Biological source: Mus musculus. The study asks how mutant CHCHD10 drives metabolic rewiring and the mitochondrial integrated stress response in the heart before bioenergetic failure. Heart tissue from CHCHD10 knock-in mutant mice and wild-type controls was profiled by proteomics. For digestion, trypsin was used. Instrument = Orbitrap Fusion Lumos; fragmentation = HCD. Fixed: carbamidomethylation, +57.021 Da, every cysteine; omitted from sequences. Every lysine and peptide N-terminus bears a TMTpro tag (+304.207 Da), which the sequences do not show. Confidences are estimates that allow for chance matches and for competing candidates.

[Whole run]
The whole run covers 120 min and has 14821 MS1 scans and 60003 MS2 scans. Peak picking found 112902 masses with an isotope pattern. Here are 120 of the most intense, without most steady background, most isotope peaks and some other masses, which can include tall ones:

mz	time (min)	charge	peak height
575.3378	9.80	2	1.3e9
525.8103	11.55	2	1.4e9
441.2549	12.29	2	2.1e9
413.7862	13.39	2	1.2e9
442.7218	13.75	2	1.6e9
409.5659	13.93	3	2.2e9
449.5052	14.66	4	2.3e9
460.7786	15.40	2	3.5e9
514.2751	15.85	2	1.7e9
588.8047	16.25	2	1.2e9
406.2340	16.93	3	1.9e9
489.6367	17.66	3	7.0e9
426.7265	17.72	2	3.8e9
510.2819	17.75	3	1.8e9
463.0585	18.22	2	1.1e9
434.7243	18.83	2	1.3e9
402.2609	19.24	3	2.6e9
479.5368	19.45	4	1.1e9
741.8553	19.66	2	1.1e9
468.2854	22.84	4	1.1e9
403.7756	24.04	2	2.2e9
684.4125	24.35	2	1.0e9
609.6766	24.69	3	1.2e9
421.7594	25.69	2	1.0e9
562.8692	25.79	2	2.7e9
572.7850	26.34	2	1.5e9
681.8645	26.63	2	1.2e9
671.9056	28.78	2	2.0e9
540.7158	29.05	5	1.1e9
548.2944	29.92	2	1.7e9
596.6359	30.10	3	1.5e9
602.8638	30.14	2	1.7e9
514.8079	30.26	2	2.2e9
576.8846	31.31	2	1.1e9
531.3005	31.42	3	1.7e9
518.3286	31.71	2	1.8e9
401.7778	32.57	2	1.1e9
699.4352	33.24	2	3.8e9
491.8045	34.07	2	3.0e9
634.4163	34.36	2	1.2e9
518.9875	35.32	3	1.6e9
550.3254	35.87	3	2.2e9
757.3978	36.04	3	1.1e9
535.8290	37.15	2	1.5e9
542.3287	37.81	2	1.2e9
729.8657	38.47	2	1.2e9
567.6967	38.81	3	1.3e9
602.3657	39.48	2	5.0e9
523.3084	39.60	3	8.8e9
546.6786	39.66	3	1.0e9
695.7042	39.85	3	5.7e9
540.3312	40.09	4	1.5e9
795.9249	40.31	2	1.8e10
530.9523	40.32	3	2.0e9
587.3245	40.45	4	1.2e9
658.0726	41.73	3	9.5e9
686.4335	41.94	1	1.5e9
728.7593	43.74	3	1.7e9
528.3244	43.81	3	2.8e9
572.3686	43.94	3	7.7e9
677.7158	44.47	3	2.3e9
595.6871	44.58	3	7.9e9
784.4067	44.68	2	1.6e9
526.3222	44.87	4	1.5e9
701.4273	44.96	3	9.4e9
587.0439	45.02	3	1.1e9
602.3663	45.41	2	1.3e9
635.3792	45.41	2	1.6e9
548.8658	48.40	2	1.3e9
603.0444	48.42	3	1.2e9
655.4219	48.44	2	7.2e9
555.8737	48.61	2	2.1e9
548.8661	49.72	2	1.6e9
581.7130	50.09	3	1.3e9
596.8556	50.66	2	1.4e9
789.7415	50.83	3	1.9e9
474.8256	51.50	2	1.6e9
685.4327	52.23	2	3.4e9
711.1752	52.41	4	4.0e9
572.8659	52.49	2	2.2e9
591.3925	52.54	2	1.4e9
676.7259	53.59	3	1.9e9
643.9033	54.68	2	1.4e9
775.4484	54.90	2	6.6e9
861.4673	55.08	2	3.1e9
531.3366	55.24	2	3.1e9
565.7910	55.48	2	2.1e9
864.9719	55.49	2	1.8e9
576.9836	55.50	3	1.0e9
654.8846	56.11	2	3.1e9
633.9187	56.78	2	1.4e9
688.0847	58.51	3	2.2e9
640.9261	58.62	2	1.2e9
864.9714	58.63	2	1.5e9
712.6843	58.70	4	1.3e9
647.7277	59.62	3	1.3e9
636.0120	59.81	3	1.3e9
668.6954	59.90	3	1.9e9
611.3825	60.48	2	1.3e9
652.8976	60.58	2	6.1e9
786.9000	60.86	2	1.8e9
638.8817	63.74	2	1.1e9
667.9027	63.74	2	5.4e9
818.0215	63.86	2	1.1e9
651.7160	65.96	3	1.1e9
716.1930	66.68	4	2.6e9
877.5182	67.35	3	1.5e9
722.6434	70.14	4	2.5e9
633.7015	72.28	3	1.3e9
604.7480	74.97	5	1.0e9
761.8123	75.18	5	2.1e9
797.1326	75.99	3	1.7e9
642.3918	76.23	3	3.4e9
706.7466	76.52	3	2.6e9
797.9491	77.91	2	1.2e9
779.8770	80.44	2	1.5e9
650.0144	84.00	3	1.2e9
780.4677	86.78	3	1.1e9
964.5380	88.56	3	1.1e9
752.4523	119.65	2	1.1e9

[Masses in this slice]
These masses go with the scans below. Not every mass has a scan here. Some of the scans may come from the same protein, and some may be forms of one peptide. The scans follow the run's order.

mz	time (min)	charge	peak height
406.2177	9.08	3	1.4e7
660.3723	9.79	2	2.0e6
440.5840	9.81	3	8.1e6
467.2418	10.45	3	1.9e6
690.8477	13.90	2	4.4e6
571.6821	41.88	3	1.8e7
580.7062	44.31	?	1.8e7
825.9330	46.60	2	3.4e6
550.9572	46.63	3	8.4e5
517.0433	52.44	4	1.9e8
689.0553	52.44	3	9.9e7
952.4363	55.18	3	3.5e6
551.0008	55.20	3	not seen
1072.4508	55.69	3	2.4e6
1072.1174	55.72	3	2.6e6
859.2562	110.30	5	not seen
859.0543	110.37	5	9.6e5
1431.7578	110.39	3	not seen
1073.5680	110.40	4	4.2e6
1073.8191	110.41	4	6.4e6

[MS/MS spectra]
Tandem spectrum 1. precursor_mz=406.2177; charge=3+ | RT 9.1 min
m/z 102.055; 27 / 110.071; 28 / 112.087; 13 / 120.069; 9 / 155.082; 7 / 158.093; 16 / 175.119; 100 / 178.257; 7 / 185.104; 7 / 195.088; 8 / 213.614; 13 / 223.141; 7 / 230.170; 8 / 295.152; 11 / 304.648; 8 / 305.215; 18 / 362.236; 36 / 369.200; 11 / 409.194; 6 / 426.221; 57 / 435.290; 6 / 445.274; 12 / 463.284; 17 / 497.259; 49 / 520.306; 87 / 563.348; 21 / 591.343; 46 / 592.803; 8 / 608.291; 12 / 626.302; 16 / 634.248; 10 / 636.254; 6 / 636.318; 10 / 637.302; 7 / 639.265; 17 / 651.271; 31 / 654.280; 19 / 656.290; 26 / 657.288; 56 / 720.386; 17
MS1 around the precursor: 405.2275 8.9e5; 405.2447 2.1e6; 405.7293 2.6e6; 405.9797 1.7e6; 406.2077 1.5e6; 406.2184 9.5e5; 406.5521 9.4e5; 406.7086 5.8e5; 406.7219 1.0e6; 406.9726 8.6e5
Assignment: GTGAEAGGHR (high)
Annotated peaks: immonium E 102.055 | immonium H 110.071 | immonium R-NH3 112.087 | y1-NH3 158.093 | y1 175.119 | y3++ 185.104 | int GH 195.088 | y4++ 213.614 | y2-NH3 295.152 | y6-H2O++ 304.648 | intact tag 305.215 | b1 362.236 | y3 369.200 | y4-NH3 409.194 | y4 426.221 | a2 435.290 | b2-H2O 445.274 | b2 463.284 | y5 497.259 | b3 520.306 | a4 563.348 | b4 591.343 | y6-H2O 608.291 | y6 626.302 | b5 720.386

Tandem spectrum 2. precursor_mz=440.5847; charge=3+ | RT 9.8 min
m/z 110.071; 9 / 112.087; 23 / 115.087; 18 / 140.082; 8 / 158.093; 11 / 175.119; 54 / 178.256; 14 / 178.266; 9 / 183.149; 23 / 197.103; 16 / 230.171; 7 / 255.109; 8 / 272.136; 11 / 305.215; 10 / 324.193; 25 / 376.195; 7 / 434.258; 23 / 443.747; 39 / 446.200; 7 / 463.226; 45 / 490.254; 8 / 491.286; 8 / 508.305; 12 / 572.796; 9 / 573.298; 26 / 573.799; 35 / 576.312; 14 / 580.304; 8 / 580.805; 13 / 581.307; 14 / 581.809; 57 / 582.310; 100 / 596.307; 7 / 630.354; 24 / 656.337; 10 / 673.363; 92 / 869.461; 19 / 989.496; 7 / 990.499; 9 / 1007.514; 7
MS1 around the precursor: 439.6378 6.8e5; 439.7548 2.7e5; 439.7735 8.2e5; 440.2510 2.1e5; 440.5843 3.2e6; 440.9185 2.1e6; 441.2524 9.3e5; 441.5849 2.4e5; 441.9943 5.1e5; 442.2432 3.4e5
Assignment: EGRPISSNR (high)
Annotated peaks: immonium R-NH3 112.087 | y1-NH3 158.093 | y1 175.119 | y2-NH3 272.136 | intact tag 305.215 | b3++ 324.193 | y3 376.195 | b1 434.258 | y8++ 443.747 | y4-NH3 446.200 | y4 463.226 | y5 576.312 | b3-NH3 630.354 | y6-NH3 656.337 | y6 673.363 | y8-NH3 869.461

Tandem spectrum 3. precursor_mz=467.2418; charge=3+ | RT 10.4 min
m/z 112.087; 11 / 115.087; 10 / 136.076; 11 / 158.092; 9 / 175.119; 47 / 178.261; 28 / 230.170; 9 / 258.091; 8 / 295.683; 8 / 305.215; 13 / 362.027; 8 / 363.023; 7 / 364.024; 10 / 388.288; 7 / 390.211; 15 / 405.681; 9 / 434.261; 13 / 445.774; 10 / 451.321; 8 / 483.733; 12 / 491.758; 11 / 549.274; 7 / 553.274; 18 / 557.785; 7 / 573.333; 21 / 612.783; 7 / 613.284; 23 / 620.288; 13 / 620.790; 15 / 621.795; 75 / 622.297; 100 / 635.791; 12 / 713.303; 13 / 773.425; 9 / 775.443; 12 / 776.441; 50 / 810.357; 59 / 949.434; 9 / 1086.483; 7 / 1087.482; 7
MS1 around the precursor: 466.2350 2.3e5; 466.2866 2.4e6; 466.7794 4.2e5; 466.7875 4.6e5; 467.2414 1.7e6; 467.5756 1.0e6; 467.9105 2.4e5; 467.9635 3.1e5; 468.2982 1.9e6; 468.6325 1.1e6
Assignment: ERPCYSQR (high)
Annotated peaks: immonium R-NH3 112.087 | immonium Y 136.076 | y1-NH3 158.092 | y1 175.119 | b2++ 295.683 | intact tag 305.215 | y3 390.211 | y6++ 405.681 | b1 434.261 | y7++ 483.733 | b6++ 549.274 | y4 553.274 | b2-NH3 573.333 | y5 713.303 | y6 810.357 | y7-NH3 949.434

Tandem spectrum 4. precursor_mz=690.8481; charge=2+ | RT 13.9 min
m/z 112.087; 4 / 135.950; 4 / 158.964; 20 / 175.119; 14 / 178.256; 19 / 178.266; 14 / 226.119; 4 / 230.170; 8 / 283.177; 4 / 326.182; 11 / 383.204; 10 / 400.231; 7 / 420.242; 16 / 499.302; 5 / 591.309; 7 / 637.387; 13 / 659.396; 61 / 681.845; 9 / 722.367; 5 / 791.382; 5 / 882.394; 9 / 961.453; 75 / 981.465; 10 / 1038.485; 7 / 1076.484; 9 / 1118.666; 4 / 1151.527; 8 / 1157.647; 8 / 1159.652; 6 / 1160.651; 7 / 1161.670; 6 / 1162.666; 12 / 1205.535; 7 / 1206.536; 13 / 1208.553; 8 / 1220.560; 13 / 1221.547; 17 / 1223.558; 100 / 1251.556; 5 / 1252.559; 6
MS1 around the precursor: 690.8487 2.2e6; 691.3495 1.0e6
Assignment: DGGTSCVGPAR (high)
Annotated peaks: immonium R-NH3 112.087 | y1 175.119 | int GPA 226.119 | y3-NH3 326.182 | y4-NH3 383.204 | y4 400.231 | b1 420.242 | y5 499.302 | prec-H2O++ 681.845 | b5 722.367 | b6 882.394 | y10 961.453 | b7 981.465 | b8 1038.485

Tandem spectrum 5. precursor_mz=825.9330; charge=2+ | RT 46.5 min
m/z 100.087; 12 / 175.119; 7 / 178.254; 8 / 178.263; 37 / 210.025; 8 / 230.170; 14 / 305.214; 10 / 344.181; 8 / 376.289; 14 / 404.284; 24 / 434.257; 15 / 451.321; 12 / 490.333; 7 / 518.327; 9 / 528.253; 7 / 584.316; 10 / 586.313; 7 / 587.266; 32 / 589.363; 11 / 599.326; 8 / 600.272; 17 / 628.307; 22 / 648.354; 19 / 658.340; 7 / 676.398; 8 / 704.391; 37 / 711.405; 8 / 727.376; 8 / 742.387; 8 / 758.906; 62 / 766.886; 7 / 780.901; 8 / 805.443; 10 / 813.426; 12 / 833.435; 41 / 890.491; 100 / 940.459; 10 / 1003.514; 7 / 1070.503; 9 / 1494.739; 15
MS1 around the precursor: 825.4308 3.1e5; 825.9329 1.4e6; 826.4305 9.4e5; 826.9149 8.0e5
Assignment: EVDYEEMK (fairly high)
Annotated peaks: intact tag 305.214 | b1 434.257 | y1 451.321 | b3 648.354 | y3 711.405 | b5 940.459 | y5 1003.514

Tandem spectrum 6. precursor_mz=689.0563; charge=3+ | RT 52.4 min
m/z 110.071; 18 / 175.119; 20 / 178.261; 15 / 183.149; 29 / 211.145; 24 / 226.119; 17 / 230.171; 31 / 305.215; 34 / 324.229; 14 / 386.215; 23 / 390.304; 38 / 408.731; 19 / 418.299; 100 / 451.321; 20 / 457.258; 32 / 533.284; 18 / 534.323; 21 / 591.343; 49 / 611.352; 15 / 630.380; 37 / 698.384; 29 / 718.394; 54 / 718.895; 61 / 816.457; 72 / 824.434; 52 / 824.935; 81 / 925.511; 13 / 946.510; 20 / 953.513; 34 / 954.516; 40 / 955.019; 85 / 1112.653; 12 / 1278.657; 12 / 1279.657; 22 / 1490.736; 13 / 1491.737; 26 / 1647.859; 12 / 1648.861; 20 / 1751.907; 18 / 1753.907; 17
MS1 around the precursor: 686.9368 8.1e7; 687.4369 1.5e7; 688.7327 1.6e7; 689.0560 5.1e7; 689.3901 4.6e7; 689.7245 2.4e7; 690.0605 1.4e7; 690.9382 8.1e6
Assignment: LPDGHEFKFPNR (fairly high)
Annotated peaks: immonium H 110.071 | y1 175.119 | intact tag 305.215 | y3 386.215 | a1 390.304 | b1 418.299 | y4 533.284 | b3 630.380 | y9++ 718.394 | y9++ M+1 718.895 | y11++ 824.434 | y11++ M+1 824.935 | y6 1112.653 | y11 1647.859 | y11 M+1 1648.861
Probable co-eluting peptide: ASAGPQPLLVQSCK [z=3] - y1 451.321 | b3 534.323 | b4 591.343 | y2 611.352 | y3 698.384 | b6 816.457 | y5 925.511

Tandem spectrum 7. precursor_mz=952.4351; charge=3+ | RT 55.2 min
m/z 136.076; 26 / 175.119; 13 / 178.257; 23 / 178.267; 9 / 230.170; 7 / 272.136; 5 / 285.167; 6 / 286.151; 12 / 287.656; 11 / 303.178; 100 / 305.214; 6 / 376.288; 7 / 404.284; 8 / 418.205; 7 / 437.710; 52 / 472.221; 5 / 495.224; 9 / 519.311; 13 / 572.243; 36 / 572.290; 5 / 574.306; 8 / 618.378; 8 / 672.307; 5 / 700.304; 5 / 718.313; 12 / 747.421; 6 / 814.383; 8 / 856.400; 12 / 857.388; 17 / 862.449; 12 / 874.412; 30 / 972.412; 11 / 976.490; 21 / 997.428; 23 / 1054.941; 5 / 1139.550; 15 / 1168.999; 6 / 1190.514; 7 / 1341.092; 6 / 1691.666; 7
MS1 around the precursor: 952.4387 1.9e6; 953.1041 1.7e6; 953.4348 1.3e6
Assignment: VDVEDGGYYSCVAFN[Deamidated]GQDRDQR (high)
Annotated peaks: immonium Y 136.076 | y1 175.119 | int DR 272.136 | y2-H2O 285.167 | y2-NH3 286.151 | y4++ 287.656 | y2 303.178 | intact tag 305.214 | a1 376.288 | b1 404.284 | y3 418.205 | y7++ 437.710 | y8++ 495.224 | b2 519.311 | y4 574.306 | b3 618.378 | y5-NH3 672.307 | b4 747.421 | y7-H2O 856.400 | y7-NH3 857.388 | b5 862.449 | y7 874.412 | y8-NH3 972.412 | b7 976.490 | y17++ 997.428 | y18++ 1054.941 | b8 1139.550 | y20++ 1168.999 | y10-NH3 1190.514 | b21++ 1341.092

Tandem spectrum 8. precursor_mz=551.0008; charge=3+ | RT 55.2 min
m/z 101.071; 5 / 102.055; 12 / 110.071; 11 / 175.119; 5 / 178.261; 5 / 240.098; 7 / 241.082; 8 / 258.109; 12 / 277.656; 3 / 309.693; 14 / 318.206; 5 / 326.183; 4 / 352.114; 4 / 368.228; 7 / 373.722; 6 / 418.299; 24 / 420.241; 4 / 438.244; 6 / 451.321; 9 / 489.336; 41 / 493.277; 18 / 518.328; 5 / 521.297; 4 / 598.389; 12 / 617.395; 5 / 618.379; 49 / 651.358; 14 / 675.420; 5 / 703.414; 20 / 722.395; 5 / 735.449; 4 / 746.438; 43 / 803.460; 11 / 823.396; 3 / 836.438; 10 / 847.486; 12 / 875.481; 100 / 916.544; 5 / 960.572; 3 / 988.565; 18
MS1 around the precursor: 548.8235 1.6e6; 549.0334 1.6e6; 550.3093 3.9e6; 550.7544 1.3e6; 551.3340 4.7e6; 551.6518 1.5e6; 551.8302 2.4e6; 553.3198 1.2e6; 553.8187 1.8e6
Assignment: NVVEGIHFK (high)
Annotated peaks: immonium E 102.055 | immonium H 110.071 | y3++ 368.228 | y1 451.321 | b2 518.328 | y2 598.389 | b3 617.395 | y3 735.449 | b4 746.438 | b5 803.460 | b6 916.544
Probable co-eluting peptide: MGPLINAPHLER [z=3] - y1 175.119 | b2 493.277 | y5 651.358 | b4 703.414 | y6 722.395 | y7 836.438

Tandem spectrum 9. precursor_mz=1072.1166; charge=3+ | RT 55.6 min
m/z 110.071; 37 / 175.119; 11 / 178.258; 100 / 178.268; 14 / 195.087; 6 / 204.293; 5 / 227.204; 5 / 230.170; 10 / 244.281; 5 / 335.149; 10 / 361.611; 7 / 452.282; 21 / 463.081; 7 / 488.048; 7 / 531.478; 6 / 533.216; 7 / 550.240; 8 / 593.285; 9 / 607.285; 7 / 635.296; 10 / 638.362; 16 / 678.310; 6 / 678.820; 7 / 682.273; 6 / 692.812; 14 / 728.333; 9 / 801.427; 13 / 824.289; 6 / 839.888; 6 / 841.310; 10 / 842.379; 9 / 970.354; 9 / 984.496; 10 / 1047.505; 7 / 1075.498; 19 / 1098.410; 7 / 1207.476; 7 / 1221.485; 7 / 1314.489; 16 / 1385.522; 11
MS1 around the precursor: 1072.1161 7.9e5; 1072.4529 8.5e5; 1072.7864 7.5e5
Assignment: FWYGGCHGNANNFASEQECMNTCR (high)
Annotated peaks: immonium H 110.071 | y1 175.119 | int HG 195.087 | y2 335.149 | b1 452.282 | y4-NH3 533.216 | y4 550.240 | b8++ 635.296 | b2 638.362 | b3 801.427 | y6-NH3 824.289 | y6 841.310 | y7 970.354 | a6 1047.505 | b6 1075.498 | y8 1098.410 | y10 1314.489 | y11 1385.522

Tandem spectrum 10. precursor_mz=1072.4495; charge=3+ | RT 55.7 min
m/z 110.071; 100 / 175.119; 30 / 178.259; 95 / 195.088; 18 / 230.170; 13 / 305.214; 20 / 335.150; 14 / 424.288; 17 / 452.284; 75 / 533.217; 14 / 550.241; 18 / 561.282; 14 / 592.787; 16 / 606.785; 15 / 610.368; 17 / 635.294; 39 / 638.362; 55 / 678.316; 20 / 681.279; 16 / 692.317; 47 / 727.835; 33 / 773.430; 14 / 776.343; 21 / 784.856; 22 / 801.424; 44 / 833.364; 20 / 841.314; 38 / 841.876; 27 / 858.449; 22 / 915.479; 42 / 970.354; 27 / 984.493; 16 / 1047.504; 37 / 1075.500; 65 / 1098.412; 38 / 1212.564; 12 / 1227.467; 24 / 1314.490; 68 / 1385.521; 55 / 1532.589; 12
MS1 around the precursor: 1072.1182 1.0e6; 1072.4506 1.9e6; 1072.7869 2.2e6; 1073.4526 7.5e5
Assignment: FWYGGCHGNANNFASEQECMNTCR isolated at M+1 (high)
Annotated peaks: immonium H 110.071 | y1 175.119 | int HG 195.088 | intact tag 305.214 | y2 335.150 | a1 424.288 | b1 452.284 | y4-NH3 533.217 | y4 550.241 | b7++ 606.785 | a2 610.368 | b8++ 635.294 | b2 638.362 | y5 681.279 | b9++ 692.317 | b10++ 727.835 | a3 773.430 | b11-NH3++ 776.343 | b11++ 784.856 | b3 801.424 | b12-NH3++ 833.364 | y6 841.314 | b12++ 841.876 | b4 858.449 | b5 915.479 | y7 970.354 | a6 1047.504 | b6 1075.500 | y8 1098.412 | b7 1212.564 | y9 1227.467 | y10 1314.490 | y11 1385.521 | y12 1532.589

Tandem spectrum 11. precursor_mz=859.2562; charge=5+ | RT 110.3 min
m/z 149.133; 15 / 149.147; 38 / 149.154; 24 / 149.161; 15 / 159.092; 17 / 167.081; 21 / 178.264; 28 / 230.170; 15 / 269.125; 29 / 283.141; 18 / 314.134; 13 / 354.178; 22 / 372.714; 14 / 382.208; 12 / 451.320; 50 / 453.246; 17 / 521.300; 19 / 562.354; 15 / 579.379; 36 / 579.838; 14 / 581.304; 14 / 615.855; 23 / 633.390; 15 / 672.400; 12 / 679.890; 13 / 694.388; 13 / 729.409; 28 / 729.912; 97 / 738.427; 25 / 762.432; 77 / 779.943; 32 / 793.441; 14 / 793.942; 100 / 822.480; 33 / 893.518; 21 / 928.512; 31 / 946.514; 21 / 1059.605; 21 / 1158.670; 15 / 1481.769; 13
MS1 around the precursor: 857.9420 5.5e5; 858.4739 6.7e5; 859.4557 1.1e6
Assignment: LAGSEPSLVQAAPGQAVQLFCPGNIPSEFQAGWQK isolated at M+1 (medium); else LAGSEPSLVQAAPGQAVQLFCPGN[Deamidated]IPSEFQAGWQK (very low)
Annotated peaks for the first candidate: immonium W 159.092 | int PGN 269.125 | int PGQ 283.141 | int SEP 314.134 | int APGQ 354.178 | int PGNI 382.208 | y1 451.320 | int PGQAV 453.246 | y2-NH3 562.354 | y2 579.379 | int PGQAVQ 581.304 | b4 633.390 | b5 762.432 | y4 822.480 | y5 893.518 | b7-H2O 928.512 | b7 946.514 | b8 1059.605 | b9 1158.670 | y10 1481.769

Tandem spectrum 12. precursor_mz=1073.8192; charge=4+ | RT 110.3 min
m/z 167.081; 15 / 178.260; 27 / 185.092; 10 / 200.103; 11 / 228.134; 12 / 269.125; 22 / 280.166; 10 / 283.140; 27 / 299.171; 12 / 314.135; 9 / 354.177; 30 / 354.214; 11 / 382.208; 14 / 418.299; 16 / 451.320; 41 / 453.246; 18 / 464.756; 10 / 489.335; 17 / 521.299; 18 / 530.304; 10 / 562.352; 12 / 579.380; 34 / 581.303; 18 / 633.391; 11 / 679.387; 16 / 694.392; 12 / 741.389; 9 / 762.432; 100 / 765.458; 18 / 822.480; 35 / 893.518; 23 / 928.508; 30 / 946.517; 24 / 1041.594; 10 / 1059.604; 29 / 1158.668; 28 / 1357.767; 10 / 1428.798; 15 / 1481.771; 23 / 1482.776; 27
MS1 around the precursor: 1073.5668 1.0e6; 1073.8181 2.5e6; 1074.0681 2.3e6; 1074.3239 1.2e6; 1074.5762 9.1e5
Assignment: LAGSEPSLVQAAPGQAVQLFCPGNIPSEFQAGWQK isolated at M+1 (medium); else LAGSEPSLVQAAPGQAVQLFCPGN[Deamidated]IPSEFQAGWQK (very low)
Annotated peaks for the first candidate: int PS-H2O 167.081 | int PS 185.092 | int QA 200.103 | int VQ 228.134 | int PGN 269.125 | int PGQ 283.140 | int VQA 299.171 | int SEP 314.135 | int APGQ 354.177 | int PGNI 382.208 | b1 418.299 | y1 451.320 | int PGQAV 453.246 | b2 489.335 | y2-NH3 562.352 | y2 579.380 | int PGQAVQ 581.303 | b4 633.391 | y10++ 741.389 | b5 762.432 | y3 765.458 | y4 822.480 | y5 893.518 | b7-H2O 928.508 | b7 946.517 | b8-H2O 1041.594 | b8 1059.604 | b9 1158.668 | b11 1357.767 | b12 1428.798 | y10 1481.771 | y10 M+1 1482.776

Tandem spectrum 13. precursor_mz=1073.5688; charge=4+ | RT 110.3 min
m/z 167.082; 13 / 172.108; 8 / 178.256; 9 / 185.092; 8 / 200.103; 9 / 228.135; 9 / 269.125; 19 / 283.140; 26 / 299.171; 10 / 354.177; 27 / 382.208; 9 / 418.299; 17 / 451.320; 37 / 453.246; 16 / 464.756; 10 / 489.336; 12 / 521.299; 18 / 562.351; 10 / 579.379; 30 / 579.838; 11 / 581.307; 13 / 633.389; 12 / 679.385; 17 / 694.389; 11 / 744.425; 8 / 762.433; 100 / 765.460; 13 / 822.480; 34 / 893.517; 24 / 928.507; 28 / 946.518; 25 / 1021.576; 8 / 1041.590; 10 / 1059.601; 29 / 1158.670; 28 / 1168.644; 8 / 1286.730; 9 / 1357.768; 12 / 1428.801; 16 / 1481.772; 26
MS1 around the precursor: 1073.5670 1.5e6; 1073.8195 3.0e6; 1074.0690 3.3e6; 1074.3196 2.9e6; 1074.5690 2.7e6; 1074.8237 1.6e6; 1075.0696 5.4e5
Assignment: LAGSEPSLVQAAPGQAVQLFCPGNIPSEFQAGWQK (high)
Annotated peaks: int PS-H2O 167.082 | int QA-CO 172.108 | int PS 185.092 | int QA 200.103 | int VQ 228.135 | int PGN 269.125 | int PGQ 283.140 | int VQA 299.171 | int APGQ 354.177 | int PGNI 382.208 | b1 418.299 | y1 451.320 | int PGQAV 453.246 | b2 489.336 | y2-NH3 562.351 | y2 579.379 | int PGQAVQ 581.307 | b4 633.389 | b5-H2O 744.425 | b5 762.433 | y3 765.460 | y4 822.480 | y5 893.517 | b7-H2O 928.507 | b7 946.518 | y6 1021.576 | b8-H2O 1041.590 | b8 1059.601 | b9 1158.670 | y7 1168.644 | b10 1286.730 | b11 1357.768 | b12 1428.801 | y10 1481.772

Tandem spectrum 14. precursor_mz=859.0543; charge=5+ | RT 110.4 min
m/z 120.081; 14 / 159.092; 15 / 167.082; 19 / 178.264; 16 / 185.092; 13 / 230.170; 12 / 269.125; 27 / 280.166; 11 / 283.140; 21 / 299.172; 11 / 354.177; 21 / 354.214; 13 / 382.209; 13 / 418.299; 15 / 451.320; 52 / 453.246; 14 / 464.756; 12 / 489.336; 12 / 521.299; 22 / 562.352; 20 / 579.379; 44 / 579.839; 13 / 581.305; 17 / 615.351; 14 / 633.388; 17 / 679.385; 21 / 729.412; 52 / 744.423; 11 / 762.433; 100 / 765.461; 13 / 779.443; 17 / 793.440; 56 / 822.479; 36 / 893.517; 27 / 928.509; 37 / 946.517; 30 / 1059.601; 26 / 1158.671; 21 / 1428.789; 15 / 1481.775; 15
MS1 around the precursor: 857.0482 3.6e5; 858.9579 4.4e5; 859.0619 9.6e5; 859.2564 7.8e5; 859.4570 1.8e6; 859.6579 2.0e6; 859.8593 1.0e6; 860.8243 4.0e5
Same neutral mass as scan 13, in a different charge state and at about the same time. Recurring here: that scan's b8, b9, y1, y2, y3, y4, y5 and y10.
Assignment: LAGSEPSLVQAAPGQAVQLFCPGNIPSEFQAGWQK (fairly high)
Annotated peaks: immonium F 120.081 | immonium W 159.092 | int PS-H2O 167.082 | int PS 185.092 | int PGN 269.125 | int PGQ 283.140 | int VQA 299.172 | int APGQ 354.177 | int PGNI 382.209 | b1 418.299 | y1 451.320 | int PGQAV 453.246 | b2 489.336 | y2-NH3 562.352 | y2 579.379 | int PGQAVQ 581.305 | b4 633.388 | b5-H2O 744.423 | b5 762.433 | y3 765.461 | y4 822.479 | y5 893.517 | b7-H2O 928.509 | b7 946.517 | b8 1059.601 | b9 1158.671 | y10 1481.775

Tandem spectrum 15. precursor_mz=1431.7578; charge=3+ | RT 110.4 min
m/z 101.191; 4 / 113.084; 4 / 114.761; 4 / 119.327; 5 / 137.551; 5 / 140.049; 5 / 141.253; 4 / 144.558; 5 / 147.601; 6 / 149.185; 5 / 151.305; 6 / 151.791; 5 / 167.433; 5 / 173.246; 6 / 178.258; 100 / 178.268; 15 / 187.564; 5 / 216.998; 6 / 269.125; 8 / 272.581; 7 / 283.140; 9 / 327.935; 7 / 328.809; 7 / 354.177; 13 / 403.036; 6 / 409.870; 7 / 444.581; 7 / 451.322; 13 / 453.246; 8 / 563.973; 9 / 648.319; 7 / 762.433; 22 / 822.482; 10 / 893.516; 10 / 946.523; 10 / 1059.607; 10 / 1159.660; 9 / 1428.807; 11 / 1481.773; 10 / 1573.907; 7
Assignment: LAGSEPSLVQAAPGQAVQLFCPGNIPSEFQAGWQK isolated at M+2 (low)
Annotated peaks: int PGN 269.125 | int PGQ 283.140 | int APGQ 354.177 | y1 451.322 | int PGQAV 453.246 | b5 762.433 | y4 822.482 | y5 893.516 | b7 946.523 | b8 1059.607 | b12 1428.807 | y10 1481.773

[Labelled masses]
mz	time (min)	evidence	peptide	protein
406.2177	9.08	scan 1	GTGAEAGGHR	Papln
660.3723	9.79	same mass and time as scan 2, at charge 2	EGRPISSNR	Papln
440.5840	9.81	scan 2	EGRPISSNR	Papln
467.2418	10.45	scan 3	ERPCYSQR	Papln
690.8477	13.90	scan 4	DGGTSCVGPAR	Papln
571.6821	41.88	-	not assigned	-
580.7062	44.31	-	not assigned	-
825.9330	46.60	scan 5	EVDYEEMK	Dsg2
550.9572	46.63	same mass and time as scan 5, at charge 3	EVDYEEMK	Dsg2
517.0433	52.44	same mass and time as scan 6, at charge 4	LPDGHEFKFPNR	Lgals1
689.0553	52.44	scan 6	LPDGHEFKFPNR	Lgals1
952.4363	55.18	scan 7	VDVEDGGYYSCVAFN[Deamidated]GQDRDQR	Papln
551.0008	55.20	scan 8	NVVEGIHFK	Dsg2
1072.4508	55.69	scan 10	FWYGGCHGNANNFASEQECMNTCR isolated at M+1	Papln
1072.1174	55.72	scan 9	FWYGGCHGNANNFASEQECMNTCR	Papln
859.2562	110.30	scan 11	LAGSEPSLVQAAPGQAVQLFCPGNIPSEFQAGWQK isolated at M+1 (uncertain)	Papln, if the peptide is right
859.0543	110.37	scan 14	LAGSEPSLVQAAPGQAVQLFCPGNIPSEFQAGWQK	Papln
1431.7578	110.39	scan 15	LAGSEPSLVQAAPGQAVQLFCPGNIPSEFQAGWQK isolated at M+2 (uncertain)	Papln, if the peptide is right
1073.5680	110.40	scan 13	LAGSEPSLVQAAPGQAVQLFCPGNIPSEFQAGWQK	Papln
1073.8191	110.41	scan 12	LAGSEPSLVQAAPGQAVQLFCPGNIPSEFQAGWQK isolated at M+1 (uncertain)	Papln

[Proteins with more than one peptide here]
- Scans 1, 2, 3, 4, 7, 9, 10, 12, 13 and 14: 7 peptides of Papilin (Papln, Q9EPX2). These scans cover residues 51-58, 60-70, 778-801, 906-949, 1021-1030 and 1102-1123 of its 1280 residues. Scans 11 and 15 may belong here too.
- Scans 5 and 8: 2 peptides of Desmoglein-2 (Dsg2, O55111). These scans cover residues 344-351 and 386-394 of its 1122 residues.